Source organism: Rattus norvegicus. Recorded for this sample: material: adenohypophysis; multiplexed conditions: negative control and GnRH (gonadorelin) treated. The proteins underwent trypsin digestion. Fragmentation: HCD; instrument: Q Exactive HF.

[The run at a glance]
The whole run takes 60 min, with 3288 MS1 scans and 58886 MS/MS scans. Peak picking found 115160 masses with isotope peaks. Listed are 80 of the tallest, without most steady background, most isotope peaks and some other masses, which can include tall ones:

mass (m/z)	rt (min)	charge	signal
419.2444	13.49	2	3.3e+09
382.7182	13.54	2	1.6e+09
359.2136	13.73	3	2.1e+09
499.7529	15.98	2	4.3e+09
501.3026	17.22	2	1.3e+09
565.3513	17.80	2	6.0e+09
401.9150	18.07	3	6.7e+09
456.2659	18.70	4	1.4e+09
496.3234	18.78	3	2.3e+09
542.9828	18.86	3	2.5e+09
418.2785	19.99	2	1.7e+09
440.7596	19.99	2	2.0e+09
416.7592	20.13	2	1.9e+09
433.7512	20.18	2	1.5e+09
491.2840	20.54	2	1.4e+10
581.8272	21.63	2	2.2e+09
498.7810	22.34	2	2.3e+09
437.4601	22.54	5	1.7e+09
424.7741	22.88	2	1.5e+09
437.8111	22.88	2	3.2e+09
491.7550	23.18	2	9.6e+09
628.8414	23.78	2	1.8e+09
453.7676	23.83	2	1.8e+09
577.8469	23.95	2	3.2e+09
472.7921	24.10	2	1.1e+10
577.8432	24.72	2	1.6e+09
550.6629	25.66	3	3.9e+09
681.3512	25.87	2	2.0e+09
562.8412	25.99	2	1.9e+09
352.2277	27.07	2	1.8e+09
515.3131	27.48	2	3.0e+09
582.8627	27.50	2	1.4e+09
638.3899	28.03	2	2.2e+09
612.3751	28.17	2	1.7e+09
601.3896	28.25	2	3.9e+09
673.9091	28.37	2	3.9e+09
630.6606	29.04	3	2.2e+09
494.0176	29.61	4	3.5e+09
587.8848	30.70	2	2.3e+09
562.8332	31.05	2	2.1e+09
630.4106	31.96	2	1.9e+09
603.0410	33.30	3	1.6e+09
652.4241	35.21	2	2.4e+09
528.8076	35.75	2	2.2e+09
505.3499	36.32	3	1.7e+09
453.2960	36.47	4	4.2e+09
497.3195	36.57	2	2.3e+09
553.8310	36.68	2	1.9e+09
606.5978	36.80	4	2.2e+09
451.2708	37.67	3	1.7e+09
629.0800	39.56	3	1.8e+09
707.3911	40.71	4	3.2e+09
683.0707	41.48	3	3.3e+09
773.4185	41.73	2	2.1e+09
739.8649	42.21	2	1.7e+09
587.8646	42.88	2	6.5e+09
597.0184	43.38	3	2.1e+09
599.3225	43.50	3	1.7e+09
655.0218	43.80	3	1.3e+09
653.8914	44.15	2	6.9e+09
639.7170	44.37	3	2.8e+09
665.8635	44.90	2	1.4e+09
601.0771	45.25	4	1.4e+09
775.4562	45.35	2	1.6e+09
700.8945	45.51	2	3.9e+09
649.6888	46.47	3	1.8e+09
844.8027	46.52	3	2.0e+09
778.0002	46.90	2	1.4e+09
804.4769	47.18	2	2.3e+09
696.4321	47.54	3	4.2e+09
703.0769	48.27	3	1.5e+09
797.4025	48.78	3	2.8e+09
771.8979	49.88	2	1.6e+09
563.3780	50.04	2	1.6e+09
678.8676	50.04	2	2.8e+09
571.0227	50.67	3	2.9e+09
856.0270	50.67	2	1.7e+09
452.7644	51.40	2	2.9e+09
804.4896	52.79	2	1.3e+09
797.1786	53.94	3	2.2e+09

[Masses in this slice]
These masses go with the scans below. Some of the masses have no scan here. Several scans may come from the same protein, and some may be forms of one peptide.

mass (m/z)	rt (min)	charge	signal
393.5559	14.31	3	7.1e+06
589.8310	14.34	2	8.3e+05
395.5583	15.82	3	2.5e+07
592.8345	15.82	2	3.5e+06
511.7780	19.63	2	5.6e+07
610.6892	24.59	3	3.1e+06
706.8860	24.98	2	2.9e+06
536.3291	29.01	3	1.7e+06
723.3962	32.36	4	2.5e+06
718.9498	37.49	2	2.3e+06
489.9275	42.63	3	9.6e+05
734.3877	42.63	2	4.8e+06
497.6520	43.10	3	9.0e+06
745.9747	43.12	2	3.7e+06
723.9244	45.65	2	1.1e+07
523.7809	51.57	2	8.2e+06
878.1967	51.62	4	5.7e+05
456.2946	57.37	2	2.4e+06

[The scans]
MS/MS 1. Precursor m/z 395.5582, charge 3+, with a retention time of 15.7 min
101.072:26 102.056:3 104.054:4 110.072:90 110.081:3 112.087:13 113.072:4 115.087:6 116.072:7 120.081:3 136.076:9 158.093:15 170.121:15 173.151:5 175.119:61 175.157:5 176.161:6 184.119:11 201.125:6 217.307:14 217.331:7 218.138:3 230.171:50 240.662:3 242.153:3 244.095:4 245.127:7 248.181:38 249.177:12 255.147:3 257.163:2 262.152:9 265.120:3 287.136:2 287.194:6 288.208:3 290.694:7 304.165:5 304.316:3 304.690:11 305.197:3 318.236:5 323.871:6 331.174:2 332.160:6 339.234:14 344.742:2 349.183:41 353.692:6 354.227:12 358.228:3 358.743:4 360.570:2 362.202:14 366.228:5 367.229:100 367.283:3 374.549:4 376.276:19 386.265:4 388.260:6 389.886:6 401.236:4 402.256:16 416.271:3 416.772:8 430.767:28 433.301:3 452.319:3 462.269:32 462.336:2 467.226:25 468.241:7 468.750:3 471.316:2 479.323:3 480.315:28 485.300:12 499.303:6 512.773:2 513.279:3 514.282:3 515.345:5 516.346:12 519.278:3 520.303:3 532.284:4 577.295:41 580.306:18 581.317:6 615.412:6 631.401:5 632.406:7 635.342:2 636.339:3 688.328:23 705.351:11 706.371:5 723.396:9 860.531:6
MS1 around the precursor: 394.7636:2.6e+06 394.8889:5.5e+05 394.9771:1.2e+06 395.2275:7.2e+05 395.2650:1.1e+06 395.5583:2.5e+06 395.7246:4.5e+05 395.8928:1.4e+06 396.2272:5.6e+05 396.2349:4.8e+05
Peak annotations:
175.12,y1+
262.15,y2+
349.18,y3+
462.27,y4+
577.30,y5+
705.35,y6+
367.23,b1+
184.12,b1++
480.32,b2+
240.66,b2++
304.69,b3++
723.40,b4+
362.20,b4++
158.09,y1-NH3+
245.13,y2-NH3+
331.17,y3-H2O+
332.16,y3-NH3+
688.33,y6-NH3+
706.37,b4-NH3+
353.69,b4-NH3++
339.23,a1+
452.32,a2+
389.89,prec-NH3+++
201.13,internal LS
242.15,internal LQ
244.10,internal QD
101.07,immonium Q
110.07,immonium H
112.09,immonium R-NH3
230.17,tag ion
Proposed sequence: [+229.1629]-HLQDLSSR
Match confidence: moderate, 80%
Other contenders: [+229.1629]-HIQDLSSR [very weak, 20%]
These differ only by I and L, which have the same mass.
Source protein: Alpha-2-macroglobulin receptor-associated protein (Lrpap1, Q99068)

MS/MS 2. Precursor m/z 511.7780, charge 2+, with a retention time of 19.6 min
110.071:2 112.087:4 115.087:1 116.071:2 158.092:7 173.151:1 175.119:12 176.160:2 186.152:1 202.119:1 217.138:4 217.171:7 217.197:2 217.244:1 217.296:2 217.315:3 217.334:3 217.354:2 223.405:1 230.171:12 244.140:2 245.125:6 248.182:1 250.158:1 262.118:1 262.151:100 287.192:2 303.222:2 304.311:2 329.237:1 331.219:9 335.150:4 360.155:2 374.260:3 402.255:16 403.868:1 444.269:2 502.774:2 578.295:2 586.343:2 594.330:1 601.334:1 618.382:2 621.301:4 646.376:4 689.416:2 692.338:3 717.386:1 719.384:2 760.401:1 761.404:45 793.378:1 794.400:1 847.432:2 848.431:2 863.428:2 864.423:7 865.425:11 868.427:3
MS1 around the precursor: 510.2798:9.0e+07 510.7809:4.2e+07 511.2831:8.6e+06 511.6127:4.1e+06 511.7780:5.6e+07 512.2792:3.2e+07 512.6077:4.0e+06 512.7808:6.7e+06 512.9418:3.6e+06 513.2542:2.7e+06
Peak annotations:
175.12,y1+
262.15,y2+
621.30,y5+
692.34,y6+
331.22,b1+
402.26,b2+
646.38,b4+
761.40,b5+
848.43,b6+
158.09,y1-NH3+
244.14,y2-H2O+
245.13,y2-NH3+
360.16,y3-NH3+
303.22,a1+
374.26,a2+
618.38,a4+
502.77,prec-H2O++
112.09,immonium R-NH3
230.17,tag ion
Proposed sequence: [+229.1629]-TAPFDSR
Match confidence: weak, 55%
Source protein: Cytochrome c oxidase subunit 6B1 (Cox6b1, A6JA04), if the peptide is right

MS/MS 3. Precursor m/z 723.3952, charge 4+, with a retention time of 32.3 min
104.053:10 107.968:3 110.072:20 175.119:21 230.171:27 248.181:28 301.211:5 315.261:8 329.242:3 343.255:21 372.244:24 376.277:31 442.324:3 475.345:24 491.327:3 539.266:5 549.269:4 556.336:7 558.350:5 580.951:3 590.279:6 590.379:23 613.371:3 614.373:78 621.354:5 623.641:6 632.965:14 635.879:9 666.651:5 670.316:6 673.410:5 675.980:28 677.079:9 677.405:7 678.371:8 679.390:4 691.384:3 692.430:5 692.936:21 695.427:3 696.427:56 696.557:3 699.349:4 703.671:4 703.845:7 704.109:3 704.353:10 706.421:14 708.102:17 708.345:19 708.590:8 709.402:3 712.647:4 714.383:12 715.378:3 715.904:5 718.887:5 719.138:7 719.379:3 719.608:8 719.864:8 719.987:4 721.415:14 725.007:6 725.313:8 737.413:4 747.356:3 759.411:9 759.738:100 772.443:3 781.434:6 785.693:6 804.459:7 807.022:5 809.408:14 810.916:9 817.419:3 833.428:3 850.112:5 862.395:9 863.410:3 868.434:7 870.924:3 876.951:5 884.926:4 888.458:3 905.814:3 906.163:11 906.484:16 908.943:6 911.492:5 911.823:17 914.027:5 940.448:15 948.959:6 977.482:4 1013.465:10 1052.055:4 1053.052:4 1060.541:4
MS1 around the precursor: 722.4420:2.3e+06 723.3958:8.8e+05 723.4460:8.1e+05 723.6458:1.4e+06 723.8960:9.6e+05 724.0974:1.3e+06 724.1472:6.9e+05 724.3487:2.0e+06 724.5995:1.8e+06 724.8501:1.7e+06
Peak annotations:
175.12,y1+
549.27,y5+
862.40,y8+
810.92,y13++
868.43,y14++
759.74,y17+++
850.11,y20+++
343.26,b1+
442.32,b2+
614.37,b4+
635.88,b8++
772.44,b10++
781.43,b16+++
906.16,b20+++
315.26,a1+
718.89,prec-H2O++++
719.14,prec-NH3++++
230.17,tag ion
Proposed sequence: [+229.1629]-LVGDPSK[+229.1629]DC[+57.0215]LAGK[+229.1629]PSEATSDR
Match confidence: strong, 85%
Source protein: Zinc fingers and homeoboxes protein 2 (Zhx2, Q80VX4)

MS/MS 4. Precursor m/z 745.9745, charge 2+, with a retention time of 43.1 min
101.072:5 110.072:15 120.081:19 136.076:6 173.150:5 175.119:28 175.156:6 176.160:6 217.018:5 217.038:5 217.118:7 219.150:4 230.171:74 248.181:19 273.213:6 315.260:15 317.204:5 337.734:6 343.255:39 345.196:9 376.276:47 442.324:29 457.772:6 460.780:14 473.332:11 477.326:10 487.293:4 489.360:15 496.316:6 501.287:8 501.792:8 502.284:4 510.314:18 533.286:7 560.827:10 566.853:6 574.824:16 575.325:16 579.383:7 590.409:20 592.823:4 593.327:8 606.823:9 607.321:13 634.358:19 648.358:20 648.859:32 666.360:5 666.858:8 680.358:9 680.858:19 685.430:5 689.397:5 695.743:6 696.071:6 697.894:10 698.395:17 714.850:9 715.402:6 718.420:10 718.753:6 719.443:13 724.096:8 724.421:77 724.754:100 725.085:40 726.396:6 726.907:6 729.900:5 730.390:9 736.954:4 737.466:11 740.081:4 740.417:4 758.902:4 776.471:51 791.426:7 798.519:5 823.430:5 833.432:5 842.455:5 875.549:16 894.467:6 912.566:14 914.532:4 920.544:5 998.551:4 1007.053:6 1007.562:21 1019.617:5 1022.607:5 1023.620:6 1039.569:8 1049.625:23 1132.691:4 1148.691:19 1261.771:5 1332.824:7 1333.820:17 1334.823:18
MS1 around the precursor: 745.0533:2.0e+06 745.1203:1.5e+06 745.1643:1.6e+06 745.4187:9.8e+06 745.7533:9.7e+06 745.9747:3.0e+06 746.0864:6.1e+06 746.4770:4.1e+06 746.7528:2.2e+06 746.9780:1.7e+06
Peak annotations:
175.12,y1+
685.43,y6+
798.52,y7+
912.57,y8+
1049.63,y9+
1148.69,y10+
343.26,b1+
442.32,b2+
579.38,b3+
920.54,b6+
460.78,b6++
1019.62,b7+
510.31,b7++
1132.69,b8+
566.85,b8++
501.79,b7-NH3++
315.26,a1+
736.95,prec-H2O++
737.47,prec-NH3++
110.07,immonium H
230.17,tag ion
Proposed sequence: [+229.1629]-LVHNLNVILAR
Match confidence: very strong, 99%
Source protein: Alpha-2-macroglobulin receptor-associated protein (Lrpap1, Q99068)

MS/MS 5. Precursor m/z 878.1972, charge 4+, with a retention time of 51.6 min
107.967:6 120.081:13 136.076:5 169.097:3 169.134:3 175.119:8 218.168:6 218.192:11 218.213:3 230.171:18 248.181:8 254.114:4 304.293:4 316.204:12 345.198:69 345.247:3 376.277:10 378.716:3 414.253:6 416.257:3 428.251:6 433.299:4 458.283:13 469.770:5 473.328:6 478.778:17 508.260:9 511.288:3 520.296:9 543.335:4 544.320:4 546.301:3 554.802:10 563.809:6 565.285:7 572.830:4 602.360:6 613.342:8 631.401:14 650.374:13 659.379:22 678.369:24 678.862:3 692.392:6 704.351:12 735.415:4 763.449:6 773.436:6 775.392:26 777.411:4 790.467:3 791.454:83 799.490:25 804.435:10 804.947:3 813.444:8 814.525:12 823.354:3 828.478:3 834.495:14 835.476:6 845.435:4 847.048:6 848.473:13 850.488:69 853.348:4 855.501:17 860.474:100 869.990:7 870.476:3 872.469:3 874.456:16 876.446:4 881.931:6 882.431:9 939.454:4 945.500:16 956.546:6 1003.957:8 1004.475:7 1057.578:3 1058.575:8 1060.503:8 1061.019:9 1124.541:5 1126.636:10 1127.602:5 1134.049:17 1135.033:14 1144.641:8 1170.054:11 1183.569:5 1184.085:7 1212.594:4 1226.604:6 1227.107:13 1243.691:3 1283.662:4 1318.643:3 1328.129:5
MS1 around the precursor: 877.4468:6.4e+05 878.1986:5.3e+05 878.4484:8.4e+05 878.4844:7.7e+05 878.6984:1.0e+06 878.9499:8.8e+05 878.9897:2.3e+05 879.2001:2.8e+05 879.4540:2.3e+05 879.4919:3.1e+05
Peak annotations:
175.12,y1+
416.26,y3+
544.32,y4+
704.35,y5+
775.39,y6+
874.46,y7+
945.50,y8+
1058.58,y9+
881.93,y14++
939.45,y15++
1003.96,y16++
1060.50,y17++
1134.05,y18++
1183.57,y19++
1227.11,y20++
1328.13,y22++
602.36,b3+
659.38,b4+
855.50,b6+
956.55,b7+
1057.58,b8+
1144.64,b9+
1243.69,b10+
1170.05,b18++
1226.60,b19++
1318.64,b21++
120.08,immonium F
230.17,tag ion
882.43,y14++ iso1
Proposed sequence: [+229.1629]-VLC[+57.0215]GPVTTSVFLEDC[+57.0215]RDC[+57.0215]ILAVAC[+57.0215]QQLR
Match confidence: very strong, 99%
Source protein: Tubulin-specific chaperone C (Tbcc, M0R7S2)

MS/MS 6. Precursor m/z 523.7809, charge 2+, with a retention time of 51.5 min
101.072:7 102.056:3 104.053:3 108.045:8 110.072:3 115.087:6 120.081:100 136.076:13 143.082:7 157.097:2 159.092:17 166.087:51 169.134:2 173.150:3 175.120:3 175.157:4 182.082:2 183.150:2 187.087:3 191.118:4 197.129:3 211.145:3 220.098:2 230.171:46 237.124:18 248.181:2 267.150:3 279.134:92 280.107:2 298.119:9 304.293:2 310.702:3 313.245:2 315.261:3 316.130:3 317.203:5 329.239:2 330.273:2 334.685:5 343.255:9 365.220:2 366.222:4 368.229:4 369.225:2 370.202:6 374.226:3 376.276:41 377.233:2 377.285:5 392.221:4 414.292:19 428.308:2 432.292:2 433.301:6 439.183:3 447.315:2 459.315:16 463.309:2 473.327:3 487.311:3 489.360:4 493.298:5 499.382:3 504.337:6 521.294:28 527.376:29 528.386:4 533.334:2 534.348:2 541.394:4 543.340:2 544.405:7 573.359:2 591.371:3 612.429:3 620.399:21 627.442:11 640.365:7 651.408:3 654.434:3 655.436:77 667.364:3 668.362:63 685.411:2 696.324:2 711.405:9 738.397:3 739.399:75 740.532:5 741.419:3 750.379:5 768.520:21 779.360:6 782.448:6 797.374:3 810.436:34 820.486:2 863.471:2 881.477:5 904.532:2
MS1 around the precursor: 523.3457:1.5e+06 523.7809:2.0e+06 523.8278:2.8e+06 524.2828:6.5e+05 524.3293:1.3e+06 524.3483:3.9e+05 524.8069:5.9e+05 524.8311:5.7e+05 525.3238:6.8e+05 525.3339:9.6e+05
Peak annotations:
166.09,y1+
237.12,y2+
317.20,b1+
374.23,b2+
521.29,b3+
668.36,b4+
739.40,b5+
810.44,b6+
881.48,b7+
863.47,b7-H2O+
493.30,a3+
640.37,a4+
711.41,a5+
120.08,immonium F
230.17,tag ion
Proposed sequence: [+229.1629]-SGFFAAAF
Match confidence: very strong, 99%
Source protein: Tubulin-specific chaperone C (Tbcc, M0R7S2)

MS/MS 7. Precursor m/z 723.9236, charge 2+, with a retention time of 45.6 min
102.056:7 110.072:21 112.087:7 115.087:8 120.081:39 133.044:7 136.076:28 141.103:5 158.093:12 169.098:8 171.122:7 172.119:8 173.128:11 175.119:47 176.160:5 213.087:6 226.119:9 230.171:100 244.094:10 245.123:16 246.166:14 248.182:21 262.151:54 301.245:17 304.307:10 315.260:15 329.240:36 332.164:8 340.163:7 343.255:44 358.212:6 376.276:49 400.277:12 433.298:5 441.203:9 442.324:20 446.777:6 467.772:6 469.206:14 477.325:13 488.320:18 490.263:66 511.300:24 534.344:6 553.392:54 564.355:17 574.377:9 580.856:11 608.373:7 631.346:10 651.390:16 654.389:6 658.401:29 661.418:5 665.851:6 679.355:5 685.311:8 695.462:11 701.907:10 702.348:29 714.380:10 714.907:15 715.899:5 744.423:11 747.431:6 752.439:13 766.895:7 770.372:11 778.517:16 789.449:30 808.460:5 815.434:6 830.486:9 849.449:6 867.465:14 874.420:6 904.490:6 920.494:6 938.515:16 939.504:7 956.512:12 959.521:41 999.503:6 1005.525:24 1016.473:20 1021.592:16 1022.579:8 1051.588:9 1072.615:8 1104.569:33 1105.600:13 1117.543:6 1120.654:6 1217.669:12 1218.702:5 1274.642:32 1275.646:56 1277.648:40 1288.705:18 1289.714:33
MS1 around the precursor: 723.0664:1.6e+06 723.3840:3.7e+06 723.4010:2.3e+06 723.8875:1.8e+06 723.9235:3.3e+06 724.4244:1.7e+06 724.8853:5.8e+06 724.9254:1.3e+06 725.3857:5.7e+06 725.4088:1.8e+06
Peak annotations:
175.12,y1+
262.15,y2+
488.32,y4+
789.45,y7+
904.49,y8+
1005.53,y9+
343.26,b1+
442.32,b2+
658.40,b4+
830.49,b6+
959.52,b7+
1072.62,b8+
158.09,y1-NH3+
245.12,y2-NH3+
358.21,y3-NH3+
315.26,a1+
714.91,prec-H2O++
102.06,immonium E
112.09,immonium R-NH3
230.17,tag ion
Proposed sequence: [+229.1629]-LVTDTAEILSR
Match confidence: very strong, 99%
Source protein: Zinc fingers and homeoboxes protein 2 (Zhx2, Q80VX4)
Likely co-fragmented peptide: [+229.1629]-LPLPQNEVIADTSSTK[+229.1629]/3 at m/z 724.42, with y1+ 376.28, y2+ 477.33, b3+ 553.39, y3+ 564.36, y4+ 651.39, y5+ 752.44, y6+ 867.47, b7+ 1021.59, y8+ 1051.59, b8+ 1120.65

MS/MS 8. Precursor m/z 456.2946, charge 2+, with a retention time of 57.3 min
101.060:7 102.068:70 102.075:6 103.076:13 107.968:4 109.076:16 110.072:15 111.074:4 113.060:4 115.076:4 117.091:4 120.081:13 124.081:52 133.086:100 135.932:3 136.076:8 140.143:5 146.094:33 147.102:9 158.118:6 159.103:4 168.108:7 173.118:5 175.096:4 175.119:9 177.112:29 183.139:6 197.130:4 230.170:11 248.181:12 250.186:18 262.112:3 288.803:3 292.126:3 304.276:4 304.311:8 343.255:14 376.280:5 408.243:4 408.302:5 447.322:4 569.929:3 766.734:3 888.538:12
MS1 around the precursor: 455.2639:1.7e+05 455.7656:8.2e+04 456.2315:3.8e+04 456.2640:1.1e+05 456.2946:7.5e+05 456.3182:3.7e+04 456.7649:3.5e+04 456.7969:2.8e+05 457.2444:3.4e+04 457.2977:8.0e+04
Peak annotations: no assignments
Proposed sequence: none found

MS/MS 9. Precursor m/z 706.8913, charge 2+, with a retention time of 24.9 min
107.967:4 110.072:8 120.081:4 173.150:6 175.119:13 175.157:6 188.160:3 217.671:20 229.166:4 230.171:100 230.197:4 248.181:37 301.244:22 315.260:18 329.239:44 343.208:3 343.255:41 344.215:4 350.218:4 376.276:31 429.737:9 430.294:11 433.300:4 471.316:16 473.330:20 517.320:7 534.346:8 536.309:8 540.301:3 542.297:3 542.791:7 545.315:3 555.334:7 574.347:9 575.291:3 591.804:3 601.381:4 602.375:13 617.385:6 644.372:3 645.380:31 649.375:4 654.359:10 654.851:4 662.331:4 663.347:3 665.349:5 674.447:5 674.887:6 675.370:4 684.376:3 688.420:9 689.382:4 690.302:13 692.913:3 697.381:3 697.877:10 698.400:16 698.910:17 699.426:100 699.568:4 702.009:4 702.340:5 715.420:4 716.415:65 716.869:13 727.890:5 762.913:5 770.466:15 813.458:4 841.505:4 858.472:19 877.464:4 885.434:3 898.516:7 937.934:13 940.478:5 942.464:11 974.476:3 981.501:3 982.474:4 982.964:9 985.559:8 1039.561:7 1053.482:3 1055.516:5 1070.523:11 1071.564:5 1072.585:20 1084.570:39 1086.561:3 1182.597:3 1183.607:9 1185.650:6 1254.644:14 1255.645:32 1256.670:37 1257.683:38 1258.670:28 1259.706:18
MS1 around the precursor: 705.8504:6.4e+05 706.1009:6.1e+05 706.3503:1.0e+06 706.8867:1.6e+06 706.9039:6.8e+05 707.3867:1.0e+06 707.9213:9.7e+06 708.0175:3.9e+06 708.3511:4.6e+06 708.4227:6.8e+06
Peak annotations:
376.28,y1+
536.31,y2+
665.35,y3+
885.43,y5+
942.46,y6+
1070.52,y7+
343.26,b1+
471.32,b2+
877.46,b6+
1053.48,y7-NH3+
315.26,a1+
697.88,prec-H2O++
230.17,tag ion
Proposed sequence: [+229.1629]-LQGGYEC[+57.0215]K[+229.1629]
Match confidence: strong, 90%
Source protein: Zinc fingers and homeoboxes protein 2 (Zhx2, Q80VX4)

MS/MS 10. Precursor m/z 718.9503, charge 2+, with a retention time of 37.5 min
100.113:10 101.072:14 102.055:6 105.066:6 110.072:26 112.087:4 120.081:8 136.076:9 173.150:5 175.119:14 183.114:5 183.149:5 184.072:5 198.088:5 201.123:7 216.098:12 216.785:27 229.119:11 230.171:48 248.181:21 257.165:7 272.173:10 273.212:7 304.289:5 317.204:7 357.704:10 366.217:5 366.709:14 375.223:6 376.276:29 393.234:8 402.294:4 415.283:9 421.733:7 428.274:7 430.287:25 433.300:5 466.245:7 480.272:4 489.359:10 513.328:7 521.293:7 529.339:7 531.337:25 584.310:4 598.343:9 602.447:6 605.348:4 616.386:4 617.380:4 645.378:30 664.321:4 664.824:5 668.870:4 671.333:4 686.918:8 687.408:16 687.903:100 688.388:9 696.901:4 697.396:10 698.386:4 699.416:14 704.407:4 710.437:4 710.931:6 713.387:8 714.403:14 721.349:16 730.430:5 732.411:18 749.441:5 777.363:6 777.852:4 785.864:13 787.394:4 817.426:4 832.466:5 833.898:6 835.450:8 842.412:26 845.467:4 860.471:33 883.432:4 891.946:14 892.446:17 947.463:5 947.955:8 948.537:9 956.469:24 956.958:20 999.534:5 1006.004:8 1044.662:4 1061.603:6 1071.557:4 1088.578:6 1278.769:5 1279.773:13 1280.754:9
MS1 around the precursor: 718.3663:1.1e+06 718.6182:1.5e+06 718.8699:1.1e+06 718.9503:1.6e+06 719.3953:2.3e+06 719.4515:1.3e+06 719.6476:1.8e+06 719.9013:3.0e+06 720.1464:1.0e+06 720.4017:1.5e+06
Peak annotations:
376.28,y1+
489.36,y2+
602.45,y3+
1044.66,y7+
393.23,b1+
521.29,b2+
835.45,b5+
948.54,b6+
710.44,prec-NH3++
101.07,immonium Q
136.08,immonium Y
230.17,tag ion
Proposed sequence: [+229.1629]-YQSNIIIK[+229.1629]
Match confidence: strong, 90%
Source protein: Noelin-3 (Olfm3, P63057)

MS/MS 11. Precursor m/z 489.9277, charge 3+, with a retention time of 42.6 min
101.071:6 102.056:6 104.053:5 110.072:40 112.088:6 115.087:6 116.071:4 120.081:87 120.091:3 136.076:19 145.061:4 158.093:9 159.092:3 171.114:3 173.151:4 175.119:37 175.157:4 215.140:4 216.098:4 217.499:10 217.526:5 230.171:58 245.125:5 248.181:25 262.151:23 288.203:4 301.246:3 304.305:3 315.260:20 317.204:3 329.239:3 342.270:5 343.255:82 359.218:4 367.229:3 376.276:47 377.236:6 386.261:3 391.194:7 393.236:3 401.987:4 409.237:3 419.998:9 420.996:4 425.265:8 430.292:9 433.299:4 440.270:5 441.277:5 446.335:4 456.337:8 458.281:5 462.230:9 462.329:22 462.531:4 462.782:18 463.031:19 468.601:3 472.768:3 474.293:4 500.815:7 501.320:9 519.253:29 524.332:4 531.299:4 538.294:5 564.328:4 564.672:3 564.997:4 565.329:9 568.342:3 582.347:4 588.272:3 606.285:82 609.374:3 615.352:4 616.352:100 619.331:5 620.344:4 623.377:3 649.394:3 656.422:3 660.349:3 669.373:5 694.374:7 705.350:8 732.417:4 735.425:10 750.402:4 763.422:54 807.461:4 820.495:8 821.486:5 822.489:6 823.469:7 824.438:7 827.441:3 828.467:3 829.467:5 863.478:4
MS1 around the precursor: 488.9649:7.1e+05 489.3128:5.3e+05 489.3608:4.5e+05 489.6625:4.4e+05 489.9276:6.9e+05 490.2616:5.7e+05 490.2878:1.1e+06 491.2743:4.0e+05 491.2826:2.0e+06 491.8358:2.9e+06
Peak annotations:
175.12,y1+
262.15,y2+
391.19,y3+
462.23,y4+
519.25,y5+
606.29,y6+
705.35,y7+
317.20,b1+
430.29,b2+
501.32,b3+
616.35,b4+
763.42,b5+
158.09,y1-NH3+
245.13,y2-NH3+
588.27,y6-H2O+
735.43,a5+
145.06,internal SG
216.10,internal SGA
102.06,immonium E
112.09,immonium R-NH3
120.08,immonium F
230.17,tag ion
Proposed sequence: [+229.1629]-SIADFVSGAESR
Match confidence: very strong, 99%
Source protein: Noelin-3 (Olfm3, P63057)

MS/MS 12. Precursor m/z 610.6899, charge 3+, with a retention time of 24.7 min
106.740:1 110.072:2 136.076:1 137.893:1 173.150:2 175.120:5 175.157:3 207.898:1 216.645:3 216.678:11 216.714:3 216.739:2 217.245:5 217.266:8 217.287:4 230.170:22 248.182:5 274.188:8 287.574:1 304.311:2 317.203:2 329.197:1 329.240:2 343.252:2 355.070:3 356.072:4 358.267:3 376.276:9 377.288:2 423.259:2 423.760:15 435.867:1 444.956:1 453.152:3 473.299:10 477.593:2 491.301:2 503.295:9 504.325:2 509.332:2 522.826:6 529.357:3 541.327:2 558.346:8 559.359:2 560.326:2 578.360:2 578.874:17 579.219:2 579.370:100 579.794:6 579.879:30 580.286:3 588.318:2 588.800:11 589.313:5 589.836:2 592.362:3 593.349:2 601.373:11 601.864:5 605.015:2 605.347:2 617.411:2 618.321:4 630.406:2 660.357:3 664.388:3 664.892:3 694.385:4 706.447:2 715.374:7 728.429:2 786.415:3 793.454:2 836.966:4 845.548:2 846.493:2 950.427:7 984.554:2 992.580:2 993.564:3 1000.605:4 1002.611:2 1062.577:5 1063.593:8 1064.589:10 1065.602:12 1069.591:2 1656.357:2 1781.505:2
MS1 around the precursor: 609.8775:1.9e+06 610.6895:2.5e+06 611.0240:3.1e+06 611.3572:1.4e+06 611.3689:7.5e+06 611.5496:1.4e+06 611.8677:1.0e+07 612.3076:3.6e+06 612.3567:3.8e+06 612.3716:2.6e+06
Peak annotations:
175.12,y1+
503.30,y5+
618.32,y6+
715.37,y7+
786.42,y8+
984.55,y10+
423.76,b4++
473.30,b5++
522.83,b6++
558.35,b7++
664.39,b9++
605.02,prec-NH3+++
230.17,tag ion
605.35,prec-NH3+++ iso1
664.89,b9++ iso1
Proposed sequence: [+229.1629]-K[+229.1629]GSDVVAPN[+0.9840]GALSR
Match confidence: very strong, 99%
Source protein: Zinc fingers and homeoboxes protein 2 (Zhx2, Q80VX4)

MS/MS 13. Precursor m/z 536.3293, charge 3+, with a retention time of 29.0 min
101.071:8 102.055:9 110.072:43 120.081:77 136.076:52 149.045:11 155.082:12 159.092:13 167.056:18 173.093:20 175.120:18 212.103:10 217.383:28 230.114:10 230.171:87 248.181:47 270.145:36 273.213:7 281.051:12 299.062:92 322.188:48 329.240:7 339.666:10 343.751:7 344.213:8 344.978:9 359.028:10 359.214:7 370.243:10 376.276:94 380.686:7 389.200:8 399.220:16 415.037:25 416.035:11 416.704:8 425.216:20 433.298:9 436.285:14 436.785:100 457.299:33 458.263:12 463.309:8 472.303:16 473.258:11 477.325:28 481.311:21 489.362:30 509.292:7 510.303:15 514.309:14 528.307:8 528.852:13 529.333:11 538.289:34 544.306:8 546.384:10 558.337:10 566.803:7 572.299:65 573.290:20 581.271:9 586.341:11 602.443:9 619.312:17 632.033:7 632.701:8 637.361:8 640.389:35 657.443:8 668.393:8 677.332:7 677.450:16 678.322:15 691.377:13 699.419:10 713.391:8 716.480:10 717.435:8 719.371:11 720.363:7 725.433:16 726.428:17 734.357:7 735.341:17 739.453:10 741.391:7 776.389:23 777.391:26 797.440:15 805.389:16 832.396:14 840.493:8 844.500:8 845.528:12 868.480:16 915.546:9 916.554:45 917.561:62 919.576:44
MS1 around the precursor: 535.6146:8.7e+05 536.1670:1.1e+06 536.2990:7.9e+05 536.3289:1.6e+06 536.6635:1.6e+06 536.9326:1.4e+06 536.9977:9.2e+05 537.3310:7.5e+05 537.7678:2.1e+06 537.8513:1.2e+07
Peak annotations:
376.28,y1+
489.36,y2+
677.45,y4+
840.49,y5+
509.29,b7++
637.36,b4-NH3+
136.08,immonium Y
230.17,tag ion
Proposed sequence: [+229.1629]-RPGNIYSTLK[+229.1629]
Match confidence: weak, 50%
Other contenders: [+229.1629]-GLGELQRFTK[+229.1629] [very weak, 10%]
The evidence is split between these peptides.
Source protein: Raftlin lipid raft linker 1 (Rftn1, A0ABK0M184), if the peptide is right
Likely co-fragmented peptide: [+229.1629]-VQPNEAVYTK[+229.1629]/3 at m/z 536.31, with b2+ 457.30, y2+ 477.33, y3+ 640.39, b4+ 668.39, y4+ 739.45, b5+ 797.44, b6+ 868.48

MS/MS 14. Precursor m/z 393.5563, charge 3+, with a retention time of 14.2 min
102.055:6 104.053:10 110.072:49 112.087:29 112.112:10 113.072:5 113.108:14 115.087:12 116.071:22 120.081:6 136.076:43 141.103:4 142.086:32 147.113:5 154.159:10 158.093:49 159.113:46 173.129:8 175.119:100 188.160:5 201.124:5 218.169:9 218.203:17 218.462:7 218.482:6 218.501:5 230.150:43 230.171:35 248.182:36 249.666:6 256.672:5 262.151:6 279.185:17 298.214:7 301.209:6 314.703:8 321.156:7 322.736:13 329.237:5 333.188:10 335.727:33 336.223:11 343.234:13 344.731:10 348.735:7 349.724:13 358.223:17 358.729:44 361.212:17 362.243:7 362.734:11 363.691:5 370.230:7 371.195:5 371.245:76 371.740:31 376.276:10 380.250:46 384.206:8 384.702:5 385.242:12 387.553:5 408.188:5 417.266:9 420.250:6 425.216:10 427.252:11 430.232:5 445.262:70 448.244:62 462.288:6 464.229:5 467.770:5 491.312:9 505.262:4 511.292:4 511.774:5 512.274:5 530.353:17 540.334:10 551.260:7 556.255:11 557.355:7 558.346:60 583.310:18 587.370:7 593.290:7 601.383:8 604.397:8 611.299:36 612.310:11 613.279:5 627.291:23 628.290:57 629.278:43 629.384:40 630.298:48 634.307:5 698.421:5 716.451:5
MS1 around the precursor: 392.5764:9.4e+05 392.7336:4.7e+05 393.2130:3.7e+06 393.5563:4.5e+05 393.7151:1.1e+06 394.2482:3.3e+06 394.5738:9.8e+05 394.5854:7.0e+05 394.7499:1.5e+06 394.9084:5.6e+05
Peak annotations:
175.12,y1+
262.15,y2+
333.19,y3+
464.23,y4+
551.26,y5+
314.70,b3++
158.09,y1-NH3+
387.55,prec-H2O+++
102.06,immonium E
104.05,immonium M
112.09,immonium R-NH3
230.17,tag ion
Proposed sequence: [+229.1629]-RLESMASR
Match confidence: strong, 90%
Source protein: Unconventional myosin-XVIIIa (Myo18a, D3ZFD0)

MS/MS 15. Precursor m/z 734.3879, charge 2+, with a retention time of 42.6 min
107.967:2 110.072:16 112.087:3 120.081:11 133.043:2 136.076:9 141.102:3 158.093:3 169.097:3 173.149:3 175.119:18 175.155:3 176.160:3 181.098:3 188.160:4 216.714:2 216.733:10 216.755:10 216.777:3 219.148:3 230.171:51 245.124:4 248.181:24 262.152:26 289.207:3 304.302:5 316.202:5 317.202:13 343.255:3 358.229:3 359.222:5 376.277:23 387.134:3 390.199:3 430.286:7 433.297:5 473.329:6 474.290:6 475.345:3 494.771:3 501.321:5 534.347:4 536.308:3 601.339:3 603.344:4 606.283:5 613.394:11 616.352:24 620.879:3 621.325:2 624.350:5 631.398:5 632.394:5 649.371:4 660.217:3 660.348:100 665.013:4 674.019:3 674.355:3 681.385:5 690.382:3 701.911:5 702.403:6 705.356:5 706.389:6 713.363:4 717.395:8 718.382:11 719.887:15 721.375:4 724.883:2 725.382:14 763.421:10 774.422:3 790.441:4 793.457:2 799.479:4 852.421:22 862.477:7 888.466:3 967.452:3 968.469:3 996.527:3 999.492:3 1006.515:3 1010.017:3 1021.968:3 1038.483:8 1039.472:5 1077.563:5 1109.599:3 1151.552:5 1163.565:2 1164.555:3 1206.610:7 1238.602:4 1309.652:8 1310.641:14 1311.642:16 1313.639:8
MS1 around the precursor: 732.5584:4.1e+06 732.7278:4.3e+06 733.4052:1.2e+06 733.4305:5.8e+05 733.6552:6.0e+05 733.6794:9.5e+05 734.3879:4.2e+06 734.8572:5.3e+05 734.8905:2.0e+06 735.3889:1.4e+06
The same neutral mass as scan 11, at another charge and at about the same time. Recurring here: scan 11's b2+, b3+, b4+, b5+, y1+, y2+, y6+ and y7+.
Peak annotations:
175.12,y1+
262.15,y2+
606.28,y6+
705.36,y7+
852.42,y8+
967.45,y9+
1038.48,y10+
1151.55,y11+
317.20,b1+
430.29,b2+
501.32,b3+
616.35,b4+
763.42,b5+
862.48,b6+
1077.56,b9+
1206.61,b10+
158.09,y1-NH3+
245.12,y2-NH3+
289.21,a1+
473.33,a3+
725.38,prec-H2O++
112.09,immonium R-NH3
120.08,immonium F
230.17,tag ion
Proposed sequence: [+229.1629]-SIADFVSGAESR
Match confidence: very strong, 99%
Source protein: Noelin-3 (Olfm3, P63057)

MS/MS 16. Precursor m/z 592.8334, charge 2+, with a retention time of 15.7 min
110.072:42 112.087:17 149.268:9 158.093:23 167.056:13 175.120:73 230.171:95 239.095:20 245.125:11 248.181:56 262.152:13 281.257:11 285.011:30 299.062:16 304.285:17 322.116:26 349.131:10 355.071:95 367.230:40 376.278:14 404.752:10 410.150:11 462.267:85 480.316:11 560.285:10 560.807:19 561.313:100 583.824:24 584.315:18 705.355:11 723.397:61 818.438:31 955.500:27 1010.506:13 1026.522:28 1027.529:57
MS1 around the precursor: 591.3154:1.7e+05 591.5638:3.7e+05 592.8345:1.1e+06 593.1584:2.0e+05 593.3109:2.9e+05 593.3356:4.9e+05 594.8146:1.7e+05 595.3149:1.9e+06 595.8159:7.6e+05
Peak annotations:
175.12,y1+
262.15,y2+
462.27,y4+
705.36,y6+
818.44,y7+
367.23,b1+
480.32,b2+
723.40,b4+
158.09,y1-NH3+
245.13,y2-NH3+
583.82,prec-H2O++
110.07,immonium H
112.09,immonium R-NH3
230.17,tag ion
Proposed sequence: [+229.1629]-HLQDLSSR
Match confidence: moderate, 80%
Other contenders: [+229.1629]-HIQDLSSR [very weak, 20%]
These differ only by I and L, which have the same mass.
Source protein: Alpha-2-macroglobulin receptor-associated protein (Lrpap1, Q99068)

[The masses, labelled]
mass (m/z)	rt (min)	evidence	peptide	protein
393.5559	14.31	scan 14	[+229.1629]-RLESMASR	Myo18a
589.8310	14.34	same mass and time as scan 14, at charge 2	[+229.1629]-RLESMASR	Myo18a
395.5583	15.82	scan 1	[+229.1629]-HLQDLSSR (I or L uncertain)	Lrpap1
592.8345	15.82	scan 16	[+229.1629]-HLQDLSSR (I or L uncertain)	Lrpap1
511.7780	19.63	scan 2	[+229.1629]-TAPFDSR (uncertain)	Cox6b1, if the peptide is right
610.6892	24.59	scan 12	[+229.1629]-K[+229.1629]GSDVVAPN[+0.9840]GALSR	Zhx2
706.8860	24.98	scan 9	[+229.1629]-LQGGYEC[+57.0215]K[+229.1629]	Zhx2
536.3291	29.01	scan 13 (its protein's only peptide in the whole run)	[+229.1629]-RPGNIYSTLK[+229.1629] (uncertain)	Rftn1, if the peptide is right (rests on one peptide)
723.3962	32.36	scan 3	[+229.1629]-LVGDPSK[+229.1629]DC[+57.0215]LAGK[+229.1629]PSEATSDR	Zhx2
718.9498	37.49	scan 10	[+229.1629]-YQSNIIIK[+229.1629]	Olfm3
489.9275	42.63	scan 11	[+229.1629]-SIADFVSGAESR	Olfm3
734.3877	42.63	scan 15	[+229.1629]-SIADFVSGAESR	Olfm3
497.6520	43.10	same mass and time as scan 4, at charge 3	[+229.1629]-LVHNLNVILAR	Lrpap1
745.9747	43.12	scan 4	[+229.1629]-LVHNLNVILAR	Lrpap1
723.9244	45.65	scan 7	[+229.1629]-LVTDTAEILSR	Zhx2
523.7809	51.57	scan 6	[+229.1629]-SGFFAAAF	Tbcc
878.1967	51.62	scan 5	[+229.1629]-VLC[+57.0215]GPVTTSVFLEDC[+57.0215]RDC[+57.0215]ILAVAC[+57.0215]QQLR	Tbcc
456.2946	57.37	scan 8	not assigned	-

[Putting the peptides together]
- Scans 1, 4 and 16: 2 peptides of Alpha-2-macroglobulin receptor-associated protein (Lrpap1, Q99068). These scans cover residues 114-124 and 344-351 of its 360 residues.
- Scans 3, 7, 9 and 12: 4 peptides of Zinc fingers and homeoboxes protein 2 (Zhx2, Q80VX4). These scans cover residues 74-81, 218-228, 600-613 and 751-771 of its 836 residues.
- Scans 5 and 6: 2 peptides of Tubulin-specific chaperone C (Tbcc, M0R7S2). These scans cover residues 56-63 and 229-256 of its 340 residues.
- Scans 10, 11 and 15: 2 peptides of Noelin-3 (Olfm3, P63057). These scans cover residues 271-282 and 307-314 of its 478 residues.